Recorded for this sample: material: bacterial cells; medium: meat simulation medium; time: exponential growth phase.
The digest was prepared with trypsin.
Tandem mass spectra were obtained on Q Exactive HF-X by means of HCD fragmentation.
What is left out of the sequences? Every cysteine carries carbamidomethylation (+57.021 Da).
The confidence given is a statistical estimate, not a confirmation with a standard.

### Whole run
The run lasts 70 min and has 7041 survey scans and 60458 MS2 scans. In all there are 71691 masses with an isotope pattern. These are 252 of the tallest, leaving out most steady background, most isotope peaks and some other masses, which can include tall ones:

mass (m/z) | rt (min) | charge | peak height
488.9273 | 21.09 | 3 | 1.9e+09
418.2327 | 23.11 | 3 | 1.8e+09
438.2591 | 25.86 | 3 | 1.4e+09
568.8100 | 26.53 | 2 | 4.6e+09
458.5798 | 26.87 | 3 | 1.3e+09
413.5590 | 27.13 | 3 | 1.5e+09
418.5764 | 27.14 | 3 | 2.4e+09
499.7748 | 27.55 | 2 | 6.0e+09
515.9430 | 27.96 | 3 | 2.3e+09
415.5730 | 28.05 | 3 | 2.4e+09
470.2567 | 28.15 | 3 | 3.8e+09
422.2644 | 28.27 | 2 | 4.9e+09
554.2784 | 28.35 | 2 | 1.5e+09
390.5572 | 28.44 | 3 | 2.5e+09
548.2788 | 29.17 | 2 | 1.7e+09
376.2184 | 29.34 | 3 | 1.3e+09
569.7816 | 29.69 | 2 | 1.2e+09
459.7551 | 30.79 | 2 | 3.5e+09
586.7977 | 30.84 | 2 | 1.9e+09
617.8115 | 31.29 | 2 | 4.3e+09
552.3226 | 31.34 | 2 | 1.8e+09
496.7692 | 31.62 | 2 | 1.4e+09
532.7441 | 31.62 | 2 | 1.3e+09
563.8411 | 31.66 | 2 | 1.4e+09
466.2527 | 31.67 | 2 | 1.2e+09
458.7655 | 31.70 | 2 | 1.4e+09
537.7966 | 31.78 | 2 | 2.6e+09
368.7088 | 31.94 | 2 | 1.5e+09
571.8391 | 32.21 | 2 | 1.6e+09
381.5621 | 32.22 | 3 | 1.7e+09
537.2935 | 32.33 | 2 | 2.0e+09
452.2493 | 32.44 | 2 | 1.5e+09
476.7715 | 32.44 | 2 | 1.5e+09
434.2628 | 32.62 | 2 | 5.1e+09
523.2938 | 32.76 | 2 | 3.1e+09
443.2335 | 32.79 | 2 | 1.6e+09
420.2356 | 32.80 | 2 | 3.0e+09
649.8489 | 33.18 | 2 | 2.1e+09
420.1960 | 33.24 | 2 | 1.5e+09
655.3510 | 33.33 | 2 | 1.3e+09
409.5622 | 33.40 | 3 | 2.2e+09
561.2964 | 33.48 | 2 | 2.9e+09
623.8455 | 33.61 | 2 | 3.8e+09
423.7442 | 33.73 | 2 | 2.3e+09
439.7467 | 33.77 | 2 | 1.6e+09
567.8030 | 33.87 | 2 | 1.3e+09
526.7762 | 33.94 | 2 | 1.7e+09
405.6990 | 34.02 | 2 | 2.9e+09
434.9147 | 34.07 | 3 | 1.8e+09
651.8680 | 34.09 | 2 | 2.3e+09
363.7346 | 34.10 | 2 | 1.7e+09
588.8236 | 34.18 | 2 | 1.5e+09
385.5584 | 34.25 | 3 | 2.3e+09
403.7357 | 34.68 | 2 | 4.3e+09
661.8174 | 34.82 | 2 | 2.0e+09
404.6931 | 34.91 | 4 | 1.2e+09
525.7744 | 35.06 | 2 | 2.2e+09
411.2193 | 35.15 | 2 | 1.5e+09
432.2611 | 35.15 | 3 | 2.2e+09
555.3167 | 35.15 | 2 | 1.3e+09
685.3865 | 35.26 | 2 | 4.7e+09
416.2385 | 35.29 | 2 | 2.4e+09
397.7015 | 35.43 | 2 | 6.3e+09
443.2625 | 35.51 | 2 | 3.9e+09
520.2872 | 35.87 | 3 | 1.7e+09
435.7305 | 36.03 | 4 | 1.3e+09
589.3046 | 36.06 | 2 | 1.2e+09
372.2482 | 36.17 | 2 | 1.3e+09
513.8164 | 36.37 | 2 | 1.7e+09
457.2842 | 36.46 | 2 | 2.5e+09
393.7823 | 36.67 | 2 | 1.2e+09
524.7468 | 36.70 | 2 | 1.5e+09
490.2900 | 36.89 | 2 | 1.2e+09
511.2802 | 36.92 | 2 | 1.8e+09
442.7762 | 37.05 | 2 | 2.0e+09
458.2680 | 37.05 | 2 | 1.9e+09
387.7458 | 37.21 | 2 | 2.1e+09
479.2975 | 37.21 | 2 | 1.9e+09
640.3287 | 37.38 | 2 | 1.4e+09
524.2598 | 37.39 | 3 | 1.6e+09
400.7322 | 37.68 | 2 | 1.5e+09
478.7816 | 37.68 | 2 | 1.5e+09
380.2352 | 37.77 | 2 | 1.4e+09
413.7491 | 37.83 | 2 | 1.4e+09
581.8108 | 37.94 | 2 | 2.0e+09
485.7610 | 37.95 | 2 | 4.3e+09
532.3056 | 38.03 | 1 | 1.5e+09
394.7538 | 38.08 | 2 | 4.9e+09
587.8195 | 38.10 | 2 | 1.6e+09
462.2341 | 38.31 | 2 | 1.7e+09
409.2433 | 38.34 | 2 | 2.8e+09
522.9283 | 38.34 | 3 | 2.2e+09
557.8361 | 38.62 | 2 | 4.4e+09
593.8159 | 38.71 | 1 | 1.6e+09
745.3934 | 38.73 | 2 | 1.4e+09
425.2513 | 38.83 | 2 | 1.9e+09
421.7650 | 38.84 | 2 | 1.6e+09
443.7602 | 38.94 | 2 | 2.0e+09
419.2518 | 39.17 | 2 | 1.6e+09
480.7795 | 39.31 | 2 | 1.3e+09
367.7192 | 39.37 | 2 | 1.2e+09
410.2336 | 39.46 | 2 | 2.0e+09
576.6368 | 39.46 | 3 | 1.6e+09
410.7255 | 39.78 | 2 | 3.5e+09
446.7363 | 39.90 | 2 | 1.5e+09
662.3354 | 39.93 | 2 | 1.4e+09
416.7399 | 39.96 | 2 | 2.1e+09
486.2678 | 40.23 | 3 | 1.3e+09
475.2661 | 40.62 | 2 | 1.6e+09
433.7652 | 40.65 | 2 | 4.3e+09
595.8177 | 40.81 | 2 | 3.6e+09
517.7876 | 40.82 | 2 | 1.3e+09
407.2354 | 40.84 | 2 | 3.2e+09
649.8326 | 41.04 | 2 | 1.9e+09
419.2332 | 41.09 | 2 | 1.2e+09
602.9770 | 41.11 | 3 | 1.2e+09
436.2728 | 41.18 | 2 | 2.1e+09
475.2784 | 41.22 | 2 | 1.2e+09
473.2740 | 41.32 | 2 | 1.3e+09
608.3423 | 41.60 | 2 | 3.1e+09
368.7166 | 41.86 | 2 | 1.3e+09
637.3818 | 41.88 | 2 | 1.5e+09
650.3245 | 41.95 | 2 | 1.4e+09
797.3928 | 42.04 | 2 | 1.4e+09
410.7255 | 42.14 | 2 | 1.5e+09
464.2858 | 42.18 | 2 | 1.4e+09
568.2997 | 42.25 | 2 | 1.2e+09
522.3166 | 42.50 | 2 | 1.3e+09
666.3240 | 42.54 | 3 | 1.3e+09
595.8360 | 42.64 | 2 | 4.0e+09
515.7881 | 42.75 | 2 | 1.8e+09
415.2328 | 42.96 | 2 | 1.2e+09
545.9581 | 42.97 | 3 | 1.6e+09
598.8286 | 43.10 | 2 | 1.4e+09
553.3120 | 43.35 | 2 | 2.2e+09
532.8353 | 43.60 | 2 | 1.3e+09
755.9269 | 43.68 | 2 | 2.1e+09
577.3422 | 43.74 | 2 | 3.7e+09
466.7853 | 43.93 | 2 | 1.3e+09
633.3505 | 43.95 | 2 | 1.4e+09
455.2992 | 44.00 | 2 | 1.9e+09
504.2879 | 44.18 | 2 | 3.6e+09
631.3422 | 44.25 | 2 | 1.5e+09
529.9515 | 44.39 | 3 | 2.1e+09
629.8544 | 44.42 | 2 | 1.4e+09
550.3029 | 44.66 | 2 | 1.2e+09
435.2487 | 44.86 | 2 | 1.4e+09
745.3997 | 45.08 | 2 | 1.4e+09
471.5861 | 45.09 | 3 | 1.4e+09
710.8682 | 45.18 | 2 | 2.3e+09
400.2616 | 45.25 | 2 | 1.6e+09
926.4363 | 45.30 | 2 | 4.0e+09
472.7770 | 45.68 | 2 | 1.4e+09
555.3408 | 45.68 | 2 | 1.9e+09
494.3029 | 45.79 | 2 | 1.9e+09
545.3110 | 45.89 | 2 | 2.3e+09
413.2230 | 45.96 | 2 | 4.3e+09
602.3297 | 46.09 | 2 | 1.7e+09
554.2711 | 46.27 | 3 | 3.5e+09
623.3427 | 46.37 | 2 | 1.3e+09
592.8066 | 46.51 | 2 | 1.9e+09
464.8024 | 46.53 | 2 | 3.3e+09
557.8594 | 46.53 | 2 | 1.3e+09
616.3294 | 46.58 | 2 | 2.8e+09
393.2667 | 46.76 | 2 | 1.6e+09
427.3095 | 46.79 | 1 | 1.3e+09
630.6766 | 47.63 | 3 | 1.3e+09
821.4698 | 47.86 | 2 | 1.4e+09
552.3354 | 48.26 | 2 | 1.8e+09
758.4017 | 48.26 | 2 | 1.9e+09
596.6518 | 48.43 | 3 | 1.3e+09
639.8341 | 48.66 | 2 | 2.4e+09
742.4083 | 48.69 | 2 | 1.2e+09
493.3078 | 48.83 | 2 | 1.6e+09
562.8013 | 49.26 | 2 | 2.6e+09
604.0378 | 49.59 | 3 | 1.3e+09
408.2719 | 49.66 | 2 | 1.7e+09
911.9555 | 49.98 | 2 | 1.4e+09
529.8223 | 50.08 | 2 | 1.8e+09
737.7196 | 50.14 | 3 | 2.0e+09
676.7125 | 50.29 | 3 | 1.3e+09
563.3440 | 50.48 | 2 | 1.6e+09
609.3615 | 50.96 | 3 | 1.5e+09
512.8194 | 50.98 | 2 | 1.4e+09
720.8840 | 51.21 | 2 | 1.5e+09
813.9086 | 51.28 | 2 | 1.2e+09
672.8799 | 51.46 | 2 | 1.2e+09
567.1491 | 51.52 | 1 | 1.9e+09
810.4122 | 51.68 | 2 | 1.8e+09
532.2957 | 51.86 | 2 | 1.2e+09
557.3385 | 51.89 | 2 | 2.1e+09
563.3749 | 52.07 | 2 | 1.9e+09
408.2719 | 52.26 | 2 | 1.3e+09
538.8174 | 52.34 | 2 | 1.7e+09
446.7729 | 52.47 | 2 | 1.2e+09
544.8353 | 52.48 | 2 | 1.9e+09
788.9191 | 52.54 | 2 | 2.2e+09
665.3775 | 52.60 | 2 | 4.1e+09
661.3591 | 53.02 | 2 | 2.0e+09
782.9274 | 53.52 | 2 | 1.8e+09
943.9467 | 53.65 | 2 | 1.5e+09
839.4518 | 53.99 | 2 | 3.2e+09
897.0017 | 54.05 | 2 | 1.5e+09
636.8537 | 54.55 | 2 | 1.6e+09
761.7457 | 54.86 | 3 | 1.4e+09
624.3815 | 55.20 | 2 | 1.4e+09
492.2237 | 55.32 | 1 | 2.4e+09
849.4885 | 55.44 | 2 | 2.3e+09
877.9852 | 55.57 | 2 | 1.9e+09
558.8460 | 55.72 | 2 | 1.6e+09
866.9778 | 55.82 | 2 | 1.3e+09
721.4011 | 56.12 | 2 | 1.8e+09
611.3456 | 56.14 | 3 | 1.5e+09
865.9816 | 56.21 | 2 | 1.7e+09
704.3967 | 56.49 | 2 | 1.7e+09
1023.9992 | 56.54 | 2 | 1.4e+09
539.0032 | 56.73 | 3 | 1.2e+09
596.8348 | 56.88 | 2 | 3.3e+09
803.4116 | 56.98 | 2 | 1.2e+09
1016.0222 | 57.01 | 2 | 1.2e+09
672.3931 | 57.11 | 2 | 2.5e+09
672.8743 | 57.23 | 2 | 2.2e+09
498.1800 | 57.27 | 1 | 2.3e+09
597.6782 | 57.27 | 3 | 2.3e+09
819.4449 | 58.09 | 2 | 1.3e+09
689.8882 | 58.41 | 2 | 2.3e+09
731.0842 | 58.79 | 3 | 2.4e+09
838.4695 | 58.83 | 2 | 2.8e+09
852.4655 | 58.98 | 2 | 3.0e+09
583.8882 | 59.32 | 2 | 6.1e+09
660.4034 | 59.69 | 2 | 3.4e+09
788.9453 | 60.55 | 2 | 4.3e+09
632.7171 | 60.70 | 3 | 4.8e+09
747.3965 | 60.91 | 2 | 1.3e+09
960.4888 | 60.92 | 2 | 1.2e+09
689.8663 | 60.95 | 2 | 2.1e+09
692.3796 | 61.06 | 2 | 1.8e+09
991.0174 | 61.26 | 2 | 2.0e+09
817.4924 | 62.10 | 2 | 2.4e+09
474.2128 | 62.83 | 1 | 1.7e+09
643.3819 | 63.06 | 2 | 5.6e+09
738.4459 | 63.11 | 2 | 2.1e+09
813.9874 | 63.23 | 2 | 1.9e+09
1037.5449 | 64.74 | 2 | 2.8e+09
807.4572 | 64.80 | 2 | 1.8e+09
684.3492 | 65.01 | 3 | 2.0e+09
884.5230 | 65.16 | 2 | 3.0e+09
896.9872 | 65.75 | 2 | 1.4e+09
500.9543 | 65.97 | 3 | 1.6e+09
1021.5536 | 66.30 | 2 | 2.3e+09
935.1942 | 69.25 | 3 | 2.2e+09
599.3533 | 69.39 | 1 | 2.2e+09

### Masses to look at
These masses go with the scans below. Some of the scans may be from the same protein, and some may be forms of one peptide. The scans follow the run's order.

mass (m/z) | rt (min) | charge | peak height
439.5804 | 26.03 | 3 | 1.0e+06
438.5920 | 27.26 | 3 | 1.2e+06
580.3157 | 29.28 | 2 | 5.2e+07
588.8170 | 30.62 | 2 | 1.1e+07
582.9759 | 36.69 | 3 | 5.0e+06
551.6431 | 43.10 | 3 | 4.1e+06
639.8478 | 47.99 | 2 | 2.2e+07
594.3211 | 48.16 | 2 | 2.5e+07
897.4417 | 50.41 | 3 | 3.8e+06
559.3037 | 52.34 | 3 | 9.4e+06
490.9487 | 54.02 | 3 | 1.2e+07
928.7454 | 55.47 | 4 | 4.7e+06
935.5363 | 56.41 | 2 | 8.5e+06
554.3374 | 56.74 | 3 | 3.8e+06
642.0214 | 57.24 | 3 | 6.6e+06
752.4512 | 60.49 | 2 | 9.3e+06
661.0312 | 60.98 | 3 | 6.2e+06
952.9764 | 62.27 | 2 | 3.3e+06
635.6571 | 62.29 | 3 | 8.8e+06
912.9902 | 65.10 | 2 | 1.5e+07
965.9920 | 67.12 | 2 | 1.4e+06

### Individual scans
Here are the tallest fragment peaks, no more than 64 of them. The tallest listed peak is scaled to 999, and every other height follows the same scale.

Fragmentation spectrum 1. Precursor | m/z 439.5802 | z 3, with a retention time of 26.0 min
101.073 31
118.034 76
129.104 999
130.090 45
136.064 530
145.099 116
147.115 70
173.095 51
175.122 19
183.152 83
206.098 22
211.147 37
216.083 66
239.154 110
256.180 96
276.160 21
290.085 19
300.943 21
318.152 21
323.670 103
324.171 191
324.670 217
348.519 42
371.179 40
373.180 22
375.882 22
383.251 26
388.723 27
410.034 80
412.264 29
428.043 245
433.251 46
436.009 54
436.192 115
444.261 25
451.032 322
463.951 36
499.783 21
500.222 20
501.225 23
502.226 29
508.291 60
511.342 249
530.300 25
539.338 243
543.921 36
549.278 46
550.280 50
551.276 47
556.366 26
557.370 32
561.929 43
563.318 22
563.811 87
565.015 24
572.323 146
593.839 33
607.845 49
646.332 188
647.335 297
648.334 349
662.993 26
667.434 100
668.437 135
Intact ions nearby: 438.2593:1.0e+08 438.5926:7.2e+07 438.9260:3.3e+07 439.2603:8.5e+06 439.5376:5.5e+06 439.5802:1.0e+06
Best hit: TAQQNIEVTRR via the M+1 peak
Posterior probability: 0.70
Competing matches: none of these (prob. 0.30)
Matched peaks: 101.073 imm(Q) | 145.099 a2 | 173.095 b2 | 175.122 y1 | 444.261 y7^2+ | 499.783 y8-NH3^2+ | 508.291 y8^2+ | 563.318 y9-H2O^2+ | 563.811 y9-NH3^2+ | 572.323 y9^2+ | 607.845 y10^2+

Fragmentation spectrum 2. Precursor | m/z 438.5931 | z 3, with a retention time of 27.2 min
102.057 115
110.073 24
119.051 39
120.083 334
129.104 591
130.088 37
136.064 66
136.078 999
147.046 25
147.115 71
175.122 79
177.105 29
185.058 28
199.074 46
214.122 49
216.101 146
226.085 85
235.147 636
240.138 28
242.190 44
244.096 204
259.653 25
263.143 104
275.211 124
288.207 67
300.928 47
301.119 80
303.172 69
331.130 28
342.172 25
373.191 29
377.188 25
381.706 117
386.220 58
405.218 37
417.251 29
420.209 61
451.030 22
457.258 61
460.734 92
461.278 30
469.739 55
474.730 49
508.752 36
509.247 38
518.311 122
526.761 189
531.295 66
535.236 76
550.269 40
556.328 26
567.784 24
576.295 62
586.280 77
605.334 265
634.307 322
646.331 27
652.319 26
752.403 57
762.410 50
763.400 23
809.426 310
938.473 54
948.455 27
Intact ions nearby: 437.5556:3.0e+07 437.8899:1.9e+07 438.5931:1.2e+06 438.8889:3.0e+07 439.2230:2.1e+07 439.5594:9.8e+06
Best hit: unidentified

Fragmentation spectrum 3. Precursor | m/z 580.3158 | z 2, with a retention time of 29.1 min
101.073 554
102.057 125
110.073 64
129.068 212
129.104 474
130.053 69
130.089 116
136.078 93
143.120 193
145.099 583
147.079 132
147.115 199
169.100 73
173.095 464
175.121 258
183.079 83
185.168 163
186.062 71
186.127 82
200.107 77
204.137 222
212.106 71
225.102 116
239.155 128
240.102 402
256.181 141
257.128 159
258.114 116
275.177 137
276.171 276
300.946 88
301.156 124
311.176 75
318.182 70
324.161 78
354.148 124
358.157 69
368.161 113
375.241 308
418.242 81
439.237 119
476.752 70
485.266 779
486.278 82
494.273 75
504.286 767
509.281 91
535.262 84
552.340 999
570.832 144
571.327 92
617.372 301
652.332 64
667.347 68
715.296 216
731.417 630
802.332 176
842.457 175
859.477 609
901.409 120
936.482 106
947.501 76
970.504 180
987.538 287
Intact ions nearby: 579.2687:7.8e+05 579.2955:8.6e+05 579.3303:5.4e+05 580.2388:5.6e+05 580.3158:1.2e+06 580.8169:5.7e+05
Best hit: TAQQNIEVTR
Posterior probability: 0.99
Matched peaks: 101.073 imm(Q) | 102.057 imm(E) | 145.099 a2 | 173.095 b2 | 175.121 y1 | 200.107 internal-AQ | 257.128 internal-QQ | 276.171 y2 | 301.156 b3 | 375.241 y3 | 485.266 y8-H2O^2+ | 486.278 y4-H2O | 494.273 y8^2+ | 504.286 y4 | 617.372 y5 | 731.417 y6 | 842.457 y7-NH3 | 859.477 y7 | 970.504 y8-NH3 | 987.538 y8

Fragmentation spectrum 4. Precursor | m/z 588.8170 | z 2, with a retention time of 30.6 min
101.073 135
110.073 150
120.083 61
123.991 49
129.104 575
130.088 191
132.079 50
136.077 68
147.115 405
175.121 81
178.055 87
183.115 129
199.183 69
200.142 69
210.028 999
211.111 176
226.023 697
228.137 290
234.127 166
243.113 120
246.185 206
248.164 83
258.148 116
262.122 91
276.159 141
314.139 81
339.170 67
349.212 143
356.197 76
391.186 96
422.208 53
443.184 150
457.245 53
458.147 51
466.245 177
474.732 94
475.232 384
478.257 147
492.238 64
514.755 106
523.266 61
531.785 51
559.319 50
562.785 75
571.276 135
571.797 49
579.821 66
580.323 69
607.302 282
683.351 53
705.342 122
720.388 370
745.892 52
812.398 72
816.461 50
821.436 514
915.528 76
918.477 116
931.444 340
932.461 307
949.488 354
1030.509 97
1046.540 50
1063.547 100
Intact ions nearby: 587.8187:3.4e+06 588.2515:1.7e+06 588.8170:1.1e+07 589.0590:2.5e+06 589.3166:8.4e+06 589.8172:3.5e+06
Best hit: LNQTLEETTK
Posterior probability: 0.99
Matched peaks: 101.073 imm(Q) | 129.104 y1-H2O | 130.088 y1-NH3 | 147.115 y1 | 200.142 a2 | 211.111 b2-NH3 | 228.137 b2 | 248.164 y2 | 339.170 b3-NH3 | 349.212 y3 | 356.197 b3 | 457.245 b4 | 466.245 y8-H2O^2+ | 478.257 y4 | 523.266 y9-H2O^2+ | 607.302 y5 | 720.388 y6 | 821.436 y7 | 1063.547 y9

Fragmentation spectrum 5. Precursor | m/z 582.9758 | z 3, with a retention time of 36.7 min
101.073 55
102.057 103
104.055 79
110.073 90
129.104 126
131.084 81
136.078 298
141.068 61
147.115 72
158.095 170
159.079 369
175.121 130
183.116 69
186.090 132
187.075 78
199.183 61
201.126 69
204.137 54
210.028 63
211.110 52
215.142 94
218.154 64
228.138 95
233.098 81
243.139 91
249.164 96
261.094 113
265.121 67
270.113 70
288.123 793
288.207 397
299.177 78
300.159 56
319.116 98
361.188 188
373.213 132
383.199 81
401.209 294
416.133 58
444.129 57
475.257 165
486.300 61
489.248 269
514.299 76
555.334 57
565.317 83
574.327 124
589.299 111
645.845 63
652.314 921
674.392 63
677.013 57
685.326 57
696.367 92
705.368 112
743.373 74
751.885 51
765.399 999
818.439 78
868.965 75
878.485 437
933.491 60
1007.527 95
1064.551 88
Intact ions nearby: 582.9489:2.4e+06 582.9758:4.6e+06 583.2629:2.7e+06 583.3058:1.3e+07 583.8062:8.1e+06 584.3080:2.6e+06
Best hit: LNQTLEETTKADDIR
Posterior probability: 0.90
Matched peaks: 101.073 imm(Q) | 102.057 imm(E) | 158.095 y1-NH3 | 175.121 y1 | 211.110 b2-NH3 | 228.138 b2 | 288.207 y2 | 401.209 y7-NH3^2+ | 589.299 y5 | 645.845 y11^2+ | 696.367 y12^2+ | 751.885 y13-NH3^2+ | 818.439 y7
Further peaks fit a co-eluting peptide: TGEILYQGER (2+, m/z 583.31): 159.079 b2 | 288.123 b3 | 361.188 y3 | 489.248 y4 | 652.314 y5 | 765.399 y6 | 878.485 y7 | 1007.527 y8 | 1064.551 y9

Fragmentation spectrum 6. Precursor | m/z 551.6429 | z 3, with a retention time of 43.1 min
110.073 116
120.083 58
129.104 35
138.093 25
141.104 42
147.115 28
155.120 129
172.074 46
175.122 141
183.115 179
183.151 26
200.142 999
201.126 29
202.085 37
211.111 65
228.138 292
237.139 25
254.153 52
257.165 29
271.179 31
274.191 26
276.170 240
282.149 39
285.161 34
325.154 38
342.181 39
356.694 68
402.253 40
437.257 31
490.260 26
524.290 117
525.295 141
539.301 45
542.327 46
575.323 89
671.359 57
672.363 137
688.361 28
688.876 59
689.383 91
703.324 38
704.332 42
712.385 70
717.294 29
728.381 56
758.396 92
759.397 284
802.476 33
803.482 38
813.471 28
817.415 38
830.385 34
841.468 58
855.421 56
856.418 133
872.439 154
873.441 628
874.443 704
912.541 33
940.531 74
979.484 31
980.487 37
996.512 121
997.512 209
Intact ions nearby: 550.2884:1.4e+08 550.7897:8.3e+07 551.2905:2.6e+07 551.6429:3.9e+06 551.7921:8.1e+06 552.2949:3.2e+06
Best hit: no peptide assigned

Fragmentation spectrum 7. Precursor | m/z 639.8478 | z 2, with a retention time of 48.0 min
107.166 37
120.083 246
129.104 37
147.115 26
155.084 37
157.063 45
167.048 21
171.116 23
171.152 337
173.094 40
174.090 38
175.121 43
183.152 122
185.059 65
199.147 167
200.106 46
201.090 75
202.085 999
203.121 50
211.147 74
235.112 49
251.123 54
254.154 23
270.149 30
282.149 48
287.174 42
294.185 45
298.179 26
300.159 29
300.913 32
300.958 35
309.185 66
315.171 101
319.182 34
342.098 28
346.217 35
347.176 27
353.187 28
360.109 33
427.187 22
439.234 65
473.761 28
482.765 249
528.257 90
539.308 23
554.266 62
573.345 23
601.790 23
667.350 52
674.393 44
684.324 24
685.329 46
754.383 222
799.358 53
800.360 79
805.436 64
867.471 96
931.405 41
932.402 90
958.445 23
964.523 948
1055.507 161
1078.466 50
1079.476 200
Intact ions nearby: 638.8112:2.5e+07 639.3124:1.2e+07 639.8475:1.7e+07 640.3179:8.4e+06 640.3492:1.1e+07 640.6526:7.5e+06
Best hit: SNIPLSIDTYR
Posterior probability: 0.99
Matched peaks: 174.090 a2 | 175.121 y1 | 183.152 internal-IP-CO | 185.059 b2-NH3 | 202.085 b2 | 211.147 internal-IP | 287.174 a3 | 298.179 internal-PLS | 315.171 b3 | 439.234 y3 | 473.761 y8-H2O^2+ | 482.765 y8^2+ | 539.308 y9^2+ | 554.266 y4 | 667.350 y5 | 754.383 y6 | 867.471 y7 | 964.523 y8

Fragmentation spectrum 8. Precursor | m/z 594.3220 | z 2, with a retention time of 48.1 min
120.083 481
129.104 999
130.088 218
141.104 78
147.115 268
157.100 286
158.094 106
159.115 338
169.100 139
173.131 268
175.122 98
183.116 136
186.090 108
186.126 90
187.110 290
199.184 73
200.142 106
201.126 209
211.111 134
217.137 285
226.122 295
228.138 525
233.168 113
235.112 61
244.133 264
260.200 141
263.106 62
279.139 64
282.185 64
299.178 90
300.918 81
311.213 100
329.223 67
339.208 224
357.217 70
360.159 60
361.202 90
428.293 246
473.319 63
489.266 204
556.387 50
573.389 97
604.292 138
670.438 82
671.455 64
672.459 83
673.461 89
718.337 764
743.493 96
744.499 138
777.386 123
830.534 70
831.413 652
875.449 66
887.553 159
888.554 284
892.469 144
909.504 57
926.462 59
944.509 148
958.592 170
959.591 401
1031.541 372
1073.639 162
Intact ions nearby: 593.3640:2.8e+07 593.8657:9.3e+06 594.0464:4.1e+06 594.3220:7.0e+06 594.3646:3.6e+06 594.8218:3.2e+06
Best hit: GVSLINDQWR
Posterior probability: 0.99
Matched peaks: 129.104 a2 | 157.100 b2 | 158.094 y1-NH3 | 175.122 y1 | 226.122 b3-H2O | 244.133 b3 | 329.223 a4 | 339.208 b4-H2O | 357.217 b4 | 361.202 y2 | 489.266 y3 | 604.292 y4 | 718.337 y5 | 831.413 y6 | 944.509 y7 | 1031.541 y8

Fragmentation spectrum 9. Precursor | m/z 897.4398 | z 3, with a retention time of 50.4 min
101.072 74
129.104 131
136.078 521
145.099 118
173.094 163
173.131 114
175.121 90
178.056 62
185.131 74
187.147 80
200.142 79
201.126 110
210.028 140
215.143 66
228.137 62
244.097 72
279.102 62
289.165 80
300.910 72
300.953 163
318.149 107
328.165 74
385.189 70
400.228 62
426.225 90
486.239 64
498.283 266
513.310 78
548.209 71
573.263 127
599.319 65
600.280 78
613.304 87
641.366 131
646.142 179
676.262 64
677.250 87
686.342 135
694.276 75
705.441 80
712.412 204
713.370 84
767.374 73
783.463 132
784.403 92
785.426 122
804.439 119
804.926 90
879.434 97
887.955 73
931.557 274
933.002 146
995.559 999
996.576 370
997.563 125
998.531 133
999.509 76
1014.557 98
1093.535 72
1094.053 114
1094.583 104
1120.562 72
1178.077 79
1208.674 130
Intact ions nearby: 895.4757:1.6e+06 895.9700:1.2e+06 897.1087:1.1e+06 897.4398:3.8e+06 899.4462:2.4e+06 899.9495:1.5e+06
Best hit: ATYDNEMASVAAEQNVPIVLM[Oxidation]HNR via the M+1 peak
Posterior probability: 0.65
Competing matches: ATYDN[Deamidated]EMASVAAEQNVPIVLM[Oxidation]HNR (prob. 0.20); none of these (prob. 0.15)
The 1 Da shift has two readings: isotope or deamidation.
Matched peaks, taking the likeliest candidate: 101.072 imm(Q) | 136.078 imm(Y) | 145.099 a2 | 173.094 b2 | 175.121 y1 | 289.165 y2 | 318.149 b3-H2O | 426.225 y3 | 498.283 y8^2+ | 548.209 b5-NH3 | 573.263 y4 | 676.262 b6-H2O | 677.250 b6-NH3 | 686.342 y5 | 694.276 b6 | 785.426 y6 | 931.557 y8-CH4SO | 933.002 y17^2+ | 995.559 y8 | 998.531 y18^2+ | 1208.674 y10

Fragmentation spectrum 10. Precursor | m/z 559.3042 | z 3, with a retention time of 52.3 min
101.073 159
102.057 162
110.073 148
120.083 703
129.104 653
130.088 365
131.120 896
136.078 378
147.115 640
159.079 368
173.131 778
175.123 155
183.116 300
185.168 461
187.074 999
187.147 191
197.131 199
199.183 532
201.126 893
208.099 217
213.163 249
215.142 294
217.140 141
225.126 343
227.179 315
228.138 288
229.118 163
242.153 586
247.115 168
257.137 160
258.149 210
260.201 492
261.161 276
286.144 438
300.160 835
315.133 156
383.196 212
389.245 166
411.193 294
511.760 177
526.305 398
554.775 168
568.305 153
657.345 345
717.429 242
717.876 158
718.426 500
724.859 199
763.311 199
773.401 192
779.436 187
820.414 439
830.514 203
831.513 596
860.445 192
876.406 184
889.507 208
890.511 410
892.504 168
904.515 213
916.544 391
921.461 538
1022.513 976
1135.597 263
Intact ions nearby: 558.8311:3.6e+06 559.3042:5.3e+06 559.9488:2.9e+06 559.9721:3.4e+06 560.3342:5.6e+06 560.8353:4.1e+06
Best hit: LQGELLTTYMHEIK
Posterior probability: 0.99
Matched peaks: 101.073 imm(Q) | 102.057 imm(E) | 110.073 imm(H) | 129.104 y1-H2O | 130.088 y1-NH3 | 136.078 imm(Y) | 147.115 y1 | 225.126 b2-NH3 | 242.153 b2 | 260.201 y2 | 300.160 internal-GEL | 315.133 internal-QGE | 389.245 y3 | 411.193 b4-NH3 | 511.760 y8^2+ | 526.305 y4 | 568.305 y9^2+ | 657.345 y5 | 717.876 y12^2+ | 773.401 y13-NH3^2+ | 820.414 y6 | 921.461 y7 | 1022.513 y8 | 1135.597 y9

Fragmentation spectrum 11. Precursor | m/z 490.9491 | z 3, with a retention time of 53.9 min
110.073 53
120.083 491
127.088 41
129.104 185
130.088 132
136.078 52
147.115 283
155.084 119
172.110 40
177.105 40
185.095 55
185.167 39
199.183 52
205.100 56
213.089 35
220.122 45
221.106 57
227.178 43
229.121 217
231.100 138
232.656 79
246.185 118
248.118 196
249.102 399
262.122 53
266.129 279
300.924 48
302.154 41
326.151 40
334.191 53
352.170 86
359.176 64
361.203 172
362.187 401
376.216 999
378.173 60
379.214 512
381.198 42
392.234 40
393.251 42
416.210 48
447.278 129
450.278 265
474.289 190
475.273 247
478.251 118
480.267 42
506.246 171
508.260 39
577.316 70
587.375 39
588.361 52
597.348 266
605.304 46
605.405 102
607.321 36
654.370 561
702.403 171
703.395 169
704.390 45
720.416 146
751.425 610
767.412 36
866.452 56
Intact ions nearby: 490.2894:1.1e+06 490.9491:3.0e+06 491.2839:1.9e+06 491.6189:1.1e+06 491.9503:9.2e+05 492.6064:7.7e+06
Best hit: QHIILDPGFGFVK
Posterior probability: 0.99
Matched peaks: 110.073 imm(H) | 120.083 imm(F) | 127.088 internal-PG-CO | 129.104 y1-H2O | 130.088 y1-NH3 | 147.115 y1 | 155.084 internal-PG | 177.105 internal-GF-CO | 185.095 internal-DP-CO | 199.183 internal-II-CO | 205.100 internal-GF | 213.089 internal-DP | 227.178 internal-II | 229.121 internal-LD | 246.185 y2 | 248.118 b2-H2O | 249.102 b2-NH3 | 262.122 internal-GFG | 266.129 b2 | 302.154 internal-PGF | 352.170 internal-FGF | 359.176 internal-PGFG | 361.203 b3-H2O | 362.187 b3-NH3 | 376.216 y7^2+ | 379.214 b3 | 393.251 y3 | 450.278 y4 | 474.289 b4-H2O | 475.273 b4-NH3 | 506.246 internal-PGFGF | 587.375 b5-H2O | 588.361 b5-NH3 | 597.348 y5 | 654.370 y6 | 702.403 b6-H2O | 720.416 b6 | 751.425 y7 | 866.452 y8

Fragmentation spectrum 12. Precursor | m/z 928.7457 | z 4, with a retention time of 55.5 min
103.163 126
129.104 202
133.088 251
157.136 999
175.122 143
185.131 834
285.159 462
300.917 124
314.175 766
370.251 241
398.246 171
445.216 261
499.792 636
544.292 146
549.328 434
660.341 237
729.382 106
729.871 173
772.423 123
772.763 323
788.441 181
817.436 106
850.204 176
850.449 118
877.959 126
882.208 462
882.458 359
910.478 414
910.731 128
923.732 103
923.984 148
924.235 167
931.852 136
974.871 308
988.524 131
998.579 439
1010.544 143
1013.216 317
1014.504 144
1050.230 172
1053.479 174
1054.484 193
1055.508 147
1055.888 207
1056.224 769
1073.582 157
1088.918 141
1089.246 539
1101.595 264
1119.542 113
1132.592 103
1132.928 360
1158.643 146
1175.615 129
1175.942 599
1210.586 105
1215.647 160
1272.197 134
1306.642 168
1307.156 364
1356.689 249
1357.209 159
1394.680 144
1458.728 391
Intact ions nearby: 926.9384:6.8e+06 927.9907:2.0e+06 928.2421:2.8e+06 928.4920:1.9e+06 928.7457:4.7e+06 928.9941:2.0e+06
Best hit: ALEMVEDGAHLIDIGGISTRPGYSEVPLKEELNR via the M+3 peak
Posterior probability: 0.90
Matched peaks: 157.136 a2 | 175.122 y1 | 185.131 b2 | 314.175 b3 | 445.216 b4 | 499.792 y8^2+ | 544.292 y14^3+ | 549.328 y9^2+ | 660.341 y5 | 772.423 y21^3+ | 772.763 y21^3+ 13C | 788.441 y6 | 923.732 parent-NH3^4+ | 923.984 parent-NH3^4+ 13C | 924.235 parent-NH3^4+ 13C2 | 931.852 y25^3+ | 998.579 y8 | 1053.479 b10 | 1054.484 b10 13C | 1055.888 y29^3+ | 1056.224 y29^3+ 13C | 1088.918 y30^3+ | 1089.246 y30^3+ 13C | 1101.595 y20^2+ | 1132.592 y31^3+ | 1132.928 y31^3+ 13C | 1175.615 y32^3+ | 1175.942 y32^3+ 13C | 1215.647 y22^2+ | 1272.197 y23^2+ | 1306.642 b25^2+ | 1394.680 b13

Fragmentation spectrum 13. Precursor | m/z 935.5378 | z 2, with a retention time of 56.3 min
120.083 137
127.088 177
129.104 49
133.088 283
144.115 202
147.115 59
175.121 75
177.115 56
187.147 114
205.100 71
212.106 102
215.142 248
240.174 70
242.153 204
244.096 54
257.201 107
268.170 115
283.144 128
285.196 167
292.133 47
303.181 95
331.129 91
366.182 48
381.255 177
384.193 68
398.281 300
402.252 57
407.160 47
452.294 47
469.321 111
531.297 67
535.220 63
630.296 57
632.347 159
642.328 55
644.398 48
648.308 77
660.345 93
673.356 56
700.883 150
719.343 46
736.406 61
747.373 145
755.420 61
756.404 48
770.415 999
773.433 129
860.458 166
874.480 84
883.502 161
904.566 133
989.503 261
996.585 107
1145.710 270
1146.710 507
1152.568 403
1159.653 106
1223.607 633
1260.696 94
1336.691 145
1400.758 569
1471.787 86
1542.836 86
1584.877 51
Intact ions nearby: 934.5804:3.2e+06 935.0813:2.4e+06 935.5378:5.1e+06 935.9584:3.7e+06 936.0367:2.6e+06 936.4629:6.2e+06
Best hit: TLLPNATYLLPPAQTEK
Posterior probability: 0.99
Matched peaks: 129.104 y1-H2O | 147.115 y1 | 187.147 a2 | 215.142 b2 | 283.144 internal-PNA | 384.193 internal-PNAT | 660.345 internal-PNATYL | 673.356 y6 | 770.415 y7 | 874.480 b8 | 883.502 y8 | 996.585 y9 | 1159.653 y10 | 1260.696 y11 | 1542.836 y14
Further peaks fit a co-eluting peptide: GFSDQIAYEIDTEVQR (2+, m/z 935.96): 175.121 y1 | 205.100 b2 | 292.133 b3 | 303.181 y2 | 402.252 y3 | 407.160 b4 | 531.297 y4 | 535.220 b5 | 632.347 y5 | 648.308 b6 | 719.343 b7 | 747.373 y6 | 860.458 y7 | 989.503 y8 | 1152.568 y9 | 1223.607 y10 | 1336.691 y11

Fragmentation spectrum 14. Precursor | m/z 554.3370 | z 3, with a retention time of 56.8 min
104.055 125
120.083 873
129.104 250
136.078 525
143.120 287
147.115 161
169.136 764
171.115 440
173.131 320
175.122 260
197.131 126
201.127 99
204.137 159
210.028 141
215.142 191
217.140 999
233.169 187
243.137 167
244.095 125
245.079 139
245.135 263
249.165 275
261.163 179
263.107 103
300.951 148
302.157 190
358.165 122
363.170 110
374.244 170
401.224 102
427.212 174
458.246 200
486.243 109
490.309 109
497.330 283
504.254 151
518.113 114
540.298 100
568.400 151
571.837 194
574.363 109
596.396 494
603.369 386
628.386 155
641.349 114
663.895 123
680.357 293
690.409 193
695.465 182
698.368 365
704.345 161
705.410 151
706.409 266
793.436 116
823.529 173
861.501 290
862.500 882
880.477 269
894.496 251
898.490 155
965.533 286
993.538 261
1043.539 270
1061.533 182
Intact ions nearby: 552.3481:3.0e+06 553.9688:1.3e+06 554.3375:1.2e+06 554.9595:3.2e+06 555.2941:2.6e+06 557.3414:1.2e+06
Best hit: RLVQVVAGFSPLFAR via the M+1 peak
Posterior probability: 0.99
Matched peaks: 120.083 imm(F) | 175.122 y1 | 249.165 b4^2+ | 363.170 internal-AGFS | 497.330 b4 | 568.400 a5 | 596.396 b5 | 603.369 y5 | 690.409 y6 | 695.465 b6 | 823.529 b8 | 894.496 y8 | 965.533 y9

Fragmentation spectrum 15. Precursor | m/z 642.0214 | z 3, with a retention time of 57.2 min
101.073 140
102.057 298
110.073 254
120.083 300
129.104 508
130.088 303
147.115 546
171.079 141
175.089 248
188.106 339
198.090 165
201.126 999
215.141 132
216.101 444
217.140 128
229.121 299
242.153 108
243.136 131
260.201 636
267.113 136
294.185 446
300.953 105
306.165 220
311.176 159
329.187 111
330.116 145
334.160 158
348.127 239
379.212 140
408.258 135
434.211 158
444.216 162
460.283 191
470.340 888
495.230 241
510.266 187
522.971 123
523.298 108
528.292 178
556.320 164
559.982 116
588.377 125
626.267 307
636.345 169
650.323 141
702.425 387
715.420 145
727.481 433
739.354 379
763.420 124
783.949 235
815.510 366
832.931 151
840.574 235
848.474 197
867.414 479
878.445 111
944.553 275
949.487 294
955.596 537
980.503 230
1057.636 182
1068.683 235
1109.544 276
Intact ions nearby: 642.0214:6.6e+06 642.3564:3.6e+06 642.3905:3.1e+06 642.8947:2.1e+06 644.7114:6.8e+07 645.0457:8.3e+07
Best hit: DIEHMLQLEINKAELK
Posterior probability: 0.99
Matched peaks: 101.073 imm(Q) | 102.057 imm(E) | 110.073 imm(H) | 129.104 y1-H2O | 130.088 y1-NH3 | 147.115 y1 | 201.126 a2 | 215.141 internal-IE-CO | 229.121 b2 | 242.153 internal-LQ | 243.136 internal-IE | 260.201 y2 | 267.113 internal-EH | 408.258 y7^2+ | 434.211 b7^2+ | 460.283 y4 | 495.230 b4 | 522.971 y13^3+ | 588.377 y5 | 626.267 b5 | 636.345 parent-NH3^3+ | 702.425 y6 | 715.420 y12^2+ | 739.354 b6 | 783.949 y13^2+ | 815.510 y7 | 832.931 b14^2+ | 848.474 y14^2+ | 867.414 b7 | 944.553 y8 | 980.503 b8 | 1057.636 y9 | 1109.544 b9
Further peaks fit a co-eluting peptide: NTLDLSAVPILK (2+, m/z 642.39): 216.101 b2 | 329.187 b3 | 444.216 b4 | 470.340 y4 | 727.481 y7 | 955.596 y9 | 1068.683 y10

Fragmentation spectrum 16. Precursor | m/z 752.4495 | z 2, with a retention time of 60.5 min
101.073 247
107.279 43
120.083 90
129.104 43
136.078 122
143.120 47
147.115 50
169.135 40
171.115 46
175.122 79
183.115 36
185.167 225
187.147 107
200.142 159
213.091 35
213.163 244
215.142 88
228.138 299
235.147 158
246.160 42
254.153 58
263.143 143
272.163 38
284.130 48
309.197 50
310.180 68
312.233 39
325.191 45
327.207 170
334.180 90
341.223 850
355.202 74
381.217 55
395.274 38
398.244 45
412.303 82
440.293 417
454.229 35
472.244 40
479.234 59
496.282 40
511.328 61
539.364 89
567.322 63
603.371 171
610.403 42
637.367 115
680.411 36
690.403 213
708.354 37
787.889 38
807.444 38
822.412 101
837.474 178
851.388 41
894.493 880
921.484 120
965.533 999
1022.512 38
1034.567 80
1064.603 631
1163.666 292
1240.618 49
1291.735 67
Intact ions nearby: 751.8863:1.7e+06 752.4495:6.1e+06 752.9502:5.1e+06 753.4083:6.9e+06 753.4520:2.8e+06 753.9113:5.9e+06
Best hit: LVQVVAGFSPLFAR
Posterior probability: 0.99
Matched peaks: 101.073 imm(Q) | 120.083 imm(F) | 143.120 internal-VA-CO | 171.115 internal-VA | 175.122 y1 | 185.167 a2 | 200.142 internal-VQ-CO | 213.163 b2 | 228.138 internal-VQ | 246.160 y2 | 327.207 internal-VQV | 341.223 b3 | 398.244 internal-QVVA | 440.293 b4 | 539.364 b5 | 603.371 y5 | 610.403 b6 | 637.367 y12-H2O^2+ | 690.403 y6 | 837.474 y7 | 894.493 y8 | 965.533 y9 | 1064.603 y10 | 1163.666 y11 | 1291.735 y12
Further peaks fit a co-eluting peptide: VYAFQSVMEVMAK (2+, m/z 751.88): 147.115 y1 | 263.143 b2 | 334.180 b3 | 708.354 y6 | 1022.512 y9 | 1240.618 y11

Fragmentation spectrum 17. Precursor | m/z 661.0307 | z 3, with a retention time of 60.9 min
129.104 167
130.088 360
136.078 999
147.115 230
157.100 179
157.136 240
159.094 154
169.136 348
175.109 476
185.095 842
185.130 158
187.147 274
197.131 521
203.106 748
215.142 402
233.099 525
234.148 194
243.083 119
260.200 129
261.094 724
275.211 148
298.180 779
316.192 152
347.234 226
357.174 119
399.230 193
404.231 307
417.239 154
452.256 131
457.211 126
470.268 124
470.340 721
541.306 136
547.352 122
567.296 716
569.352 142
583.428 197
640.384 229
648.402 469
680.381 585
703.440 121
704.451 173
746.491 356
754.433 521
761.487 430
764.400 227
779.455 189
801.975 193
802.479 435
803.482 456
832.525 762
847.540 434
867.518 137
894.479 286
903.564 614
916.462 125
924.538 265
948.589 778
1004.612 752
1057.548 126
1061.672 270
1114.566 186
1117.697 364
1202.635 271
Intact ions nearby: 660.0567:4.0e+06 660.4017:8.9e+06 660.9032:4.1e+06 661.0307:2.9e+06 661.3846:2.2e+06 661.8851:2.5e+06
Best hit: RLGELANLGYDVLYAASR
Posterior probability: 0.99
Matched peaks: 136.078 imm(Y) | 404.231 y4 | 567.296 y5 | 569.352 b5 | 640.384 b6 | 680.381 y6 | 754.433 b7 | 779.455 y7 | 867.518 b8 | 894.479 y8 | 924.538 b9 | 1057.548 y9 | 1114.566 y10 | 1202.635 b11
Further peaks fit a co-eluting peptide: TTLTAAITTVLSK (2+, m/z 660.40): 147.115 y1 | 203.106 b2 | 234.148 y2 | 316.192 b3 | 347.234 y3 | 417.239 b4 | 547.352 y5 | 648.402 y6 | 761.487 y7 | 832.525 y8 | 903.564 y9 | 1004.612 y10 | 1117.697 y11

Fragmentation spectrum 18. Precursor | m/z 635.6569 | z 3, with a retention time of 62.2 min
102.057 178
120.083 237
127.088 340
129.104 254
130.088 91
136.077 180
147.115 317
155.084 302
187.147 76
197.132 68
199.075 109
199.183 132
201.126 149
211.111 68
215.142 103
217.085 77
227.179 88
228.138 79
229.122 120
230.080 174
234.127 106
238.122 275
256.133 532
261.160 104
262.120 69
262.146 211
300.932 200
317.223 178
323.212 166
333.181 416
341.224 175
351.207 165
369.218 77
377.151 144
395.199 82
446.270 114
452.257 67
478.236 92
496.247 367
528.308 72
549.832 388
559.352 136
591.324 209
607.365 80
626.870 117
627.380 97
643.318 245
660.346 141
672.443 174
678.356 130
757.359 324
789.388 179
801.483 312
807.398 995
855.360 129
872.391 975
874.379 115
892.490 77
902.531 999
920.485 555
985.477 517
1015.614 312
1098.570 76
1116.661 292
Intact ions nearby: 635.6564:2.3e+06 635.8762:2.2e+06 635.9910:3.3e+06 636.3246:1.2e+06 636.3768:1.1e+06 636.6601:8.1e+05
Best hit: KFDSLSELLDNFYADK
Posterior probability: 0.99
Matched peaks: 102.057 imm(E) | 120.083 imm(F) | 129.104 y1-H2O | 130.088 y1-NH3 | 136.077 imm(Y) | 147.115 y1 | 199.075 internal-SE-H2O | 199.183 internal-LL-CO | 201.126 internal-SL | 217.085 internal-SE | 227.179 internal-LL | 229.122 internal-LD | 230.080 internal-DN | 234.127 internal-NF-CO | 262.120 internal-NF | 262.146 y2 | 333.181 y3 | 377.151 internal-DNF | 395.199 b7-H2O^2+ | 478.236 b4 | 496.247 y4 | 591.324 b5 | 643.318 y5 | 660.346 b6-H2O | 678.356 b6 | 757.359 y6 | 789.388 b7-H2O | 807.398 b7 | 855.360 y7-NH3 | 872.391 y7 | 892.490 a8 | 920.485 b8 | 985.477 y8 | 1098.570 y9

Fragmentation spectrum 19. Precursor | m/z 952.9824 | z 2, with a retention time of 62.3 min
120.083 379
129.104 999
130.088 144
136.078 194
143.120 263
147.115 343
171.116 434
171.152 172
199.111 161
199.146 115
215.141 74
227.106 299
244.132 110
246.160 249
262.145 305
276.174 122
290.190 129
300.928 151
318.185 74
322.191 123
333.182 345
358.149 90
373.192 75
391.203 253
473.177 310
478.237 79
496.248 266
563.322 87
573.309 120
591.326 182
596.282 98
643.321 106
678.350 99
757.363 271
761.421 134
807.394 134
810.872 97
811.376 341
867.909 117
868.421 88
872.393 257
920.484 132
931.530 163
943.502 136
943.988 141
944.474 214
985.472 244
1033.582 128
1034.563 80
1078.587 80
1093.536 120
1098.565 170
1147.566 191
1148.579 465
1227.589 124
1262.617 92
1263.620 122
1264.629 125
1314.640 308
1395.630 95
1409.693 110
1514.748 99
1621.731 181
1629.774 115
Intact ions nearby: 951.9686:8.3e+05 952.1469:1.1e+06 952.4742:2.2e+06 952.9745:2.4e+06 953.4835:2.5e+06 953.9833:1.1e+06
Same neutral mass as scan 18, at another charge and at about the same time. Shared peaks include scan 18's y2, y3, y4, y5, y6, y7, y8 and y9.
Best hit: KFDSLSELLDNFYADK
Posterior probability: 0.99
Matched peaks: 120.083 imm(F) | 129.104 y1-H2O | 130.088 y1-NH3 | 136.078 imm(Y) | 147.115 y1 | 244.132 y2-H2O | 262.145 y2 | 276.174 b2 | 333.182 y3 | 373.192 b3-H2O | 391.203 b3 | 478.237 b4 | 496.248 y4 | 573.309 b5-H2O | 591.326 b5 | 643.321 y5 | 678.350 b6 | 757.363 y6 | 807.394 b7 | 872.393 y7 | 920.484 b8 | 943.988 parent-H2O^2+ | 944.474 parent-NH3^2+ | 985.472 y8 | 1033.582 b9 | 1098.565 y9 | 1148.579 b10 | 1227.589 y10 | 1314.640 y11 | 1409.693 b12 | 1514.748 y13 | 1629.774 y14

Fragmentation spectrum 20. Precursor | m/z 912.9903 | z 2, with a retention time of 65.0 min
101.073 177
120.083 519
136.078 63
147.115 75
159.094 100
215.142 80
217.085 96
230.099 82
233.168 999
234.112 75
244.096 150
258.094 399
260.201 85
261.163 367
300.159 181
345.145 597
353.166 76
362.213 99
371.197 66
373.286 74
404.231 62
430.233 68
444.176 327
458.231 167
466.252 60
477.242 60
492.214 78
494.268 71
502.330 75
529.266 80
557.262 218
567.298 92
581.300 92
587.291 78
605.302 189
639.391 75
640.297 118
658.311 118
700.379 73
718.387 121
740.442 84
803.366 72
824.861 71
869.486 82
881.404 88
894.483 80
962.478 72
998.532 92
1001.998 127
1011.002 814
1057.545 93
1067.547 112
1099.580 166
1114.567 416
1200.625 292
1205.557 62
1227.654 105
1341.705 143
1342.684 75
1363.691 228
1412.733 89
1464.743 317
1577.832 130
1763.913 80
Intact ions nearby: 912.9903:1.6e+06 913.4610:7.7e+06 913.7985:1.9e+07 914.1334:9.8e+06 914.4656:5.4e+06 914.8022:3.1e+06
Against scan 17, this peptide measures about 156.10 Da lighter. Recurring here: that scan's y4, y5, y8, y9 and y10.
Best hit: LGELANLGYDVLYAASR
Posterior probability: 0.90
Matched peaks: 136.078 imm(Y) | 300.159 b3 | 404.231 y4 | 567.298 y5 | 581.300 b6-NH3 | 894.483 y8 | 1057.545 y9 | 1114.567 y10 | 1227.654 y11 | 1341.705 y12 | 1412.733 y13
Further peaks fit a co-eluting peptide: FITDQIPCWLTYTTEETHEIIK (3+, m/z 913.46): 147.115 y1 | 260.201 y2 | 261.163 b2 | 362.213 b3 | 373.286 y3 | 477.242 b4 | 502.330 y4 | 605.302 b5 | 639.391 y5 | 718.387 b6 | 740.442 y6 | 869.486 y7 | 998.532 y8 | 1099.580 y9 | 1200.625 y10 | 1363.691 y11 | 1464.743 y12 | 1577.832 y13 | 1763.913 y14

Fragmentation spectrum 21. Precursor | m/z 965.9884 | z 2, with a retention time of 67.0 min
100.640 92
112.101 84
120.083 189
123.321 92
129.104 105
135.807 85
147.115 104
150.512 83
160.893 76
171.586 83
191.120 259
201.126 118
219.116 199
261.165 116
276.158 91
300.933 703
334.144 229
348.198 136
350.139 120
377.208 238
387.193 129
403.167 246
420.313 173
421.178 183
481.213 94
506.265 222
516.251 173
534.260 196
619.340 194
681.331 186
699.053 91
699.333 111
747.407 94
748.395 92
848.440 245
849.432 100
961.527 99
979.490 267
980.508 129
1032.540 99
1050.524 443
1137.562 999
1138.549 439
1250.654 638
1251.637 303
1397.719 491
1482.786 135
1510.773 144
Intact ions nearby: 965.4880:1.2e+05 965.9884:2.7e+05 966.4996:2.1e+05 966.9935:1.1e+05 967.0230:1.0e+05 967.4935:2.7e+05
Best hit: AFDSLFLSAMTQELTEK
Posterior probability: 0.99
Matched peaks: 120.083 imm(F) | 129.104 y1-H2O | 147.115 y1 | 191.120 a2 | 201.126 internal-SL | 219.116 b2 | 261.165 internal-LF | 276.158 y2 | 334.144 b3 | 348.198 internal-SLF | 350.139 internal-FDS | 377.208 y3 | 403.167 b4-H2O | 421.178 b4 | 506.265 a5 | 516.251 b5-H2O | 534.260 b5 | 619.340 y5 | 681.331 b6 | 747.407 y6 | 848.440 y7 | 979.490 y8 | 1050.524 y9 | 1137.562 y10 | 1250.654 y11 | 1397.719 y12

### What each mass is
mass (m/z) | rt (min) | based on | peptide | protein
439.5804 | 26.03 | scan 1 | TAQQNIEVTRR via the M+1 peak (uncertain) | folP, if the peptide is right
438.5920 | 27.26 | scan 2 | unknown | -
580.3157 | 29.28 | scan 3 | TAQQNIEVTR | folP
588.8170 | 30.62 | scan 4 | LNQTLEETTK | fbnA
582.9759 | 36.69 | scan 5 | LNQTLEETTKADDIR | fbnA
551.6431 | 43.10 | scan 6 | unknown | -
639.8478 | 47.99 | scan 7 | SNIPLSIDTYR | folP
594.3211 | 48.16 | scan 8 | GVSLINDQWR | folP
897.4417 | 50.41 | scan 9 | ATYDNEMASVAAEQNVPIVLM[Oxidation]HNR via the M+1 peak (uncertain) | folP
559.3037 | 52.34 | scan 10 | LQGELLTTYMHEIK | fbnA
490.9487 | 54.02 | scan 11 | QHIILDPGFGFVK | folP
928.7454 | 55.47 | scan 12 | ALEMVEDGAHLIDIGGISTRPGYSEVPLKEELNR via the M+3 peak | folP
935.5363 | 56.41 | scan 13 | TLLPNATYLLPPAQTEK | fbnA
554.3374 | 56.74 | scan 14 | RLVQVVAGFSPLFAR via the M+1 peak | fbnA
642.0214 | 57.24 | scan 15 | DIEHMLQLEINKAELK | fbnA
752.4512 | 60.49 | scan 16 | LVQVVAGFSPLFAR | fbnA
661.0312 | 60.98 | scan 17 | RLGELANLGYDVLYAASR | folP
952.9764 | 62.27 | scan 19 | KFDSLSELLDNFYADK | fbnA
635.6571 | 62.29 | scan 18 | KFDSLSELLDNFYADK | fbnA
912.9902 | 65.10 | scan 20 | LGELANLGYDVLYAASR | folP
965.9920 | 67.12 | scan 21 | AFDSLFLSAMTQELTEK | fbnA

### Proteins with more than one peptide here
- Scans 3, 7, 8, 9, 11, 12, 17 and 20: 8 peptides of Dihydropteroate synthase (folP, A0A1D2M0A4). These scans cover residues 40-73, 85-95, 106-139 and 170-210 of its 271 residues. Scan 1 may belong here too.
- Scans 4, 5, 10, 13, 14, 15, 16, 18, 19 and 21: 9 peptides of Rqc2 homolog RqcH (fbnA, A0A1D2KVW8). These scans cover residues 2-18, 155-171, 195-209, 263-278, 290-305 and 309-337 of its 567 residues.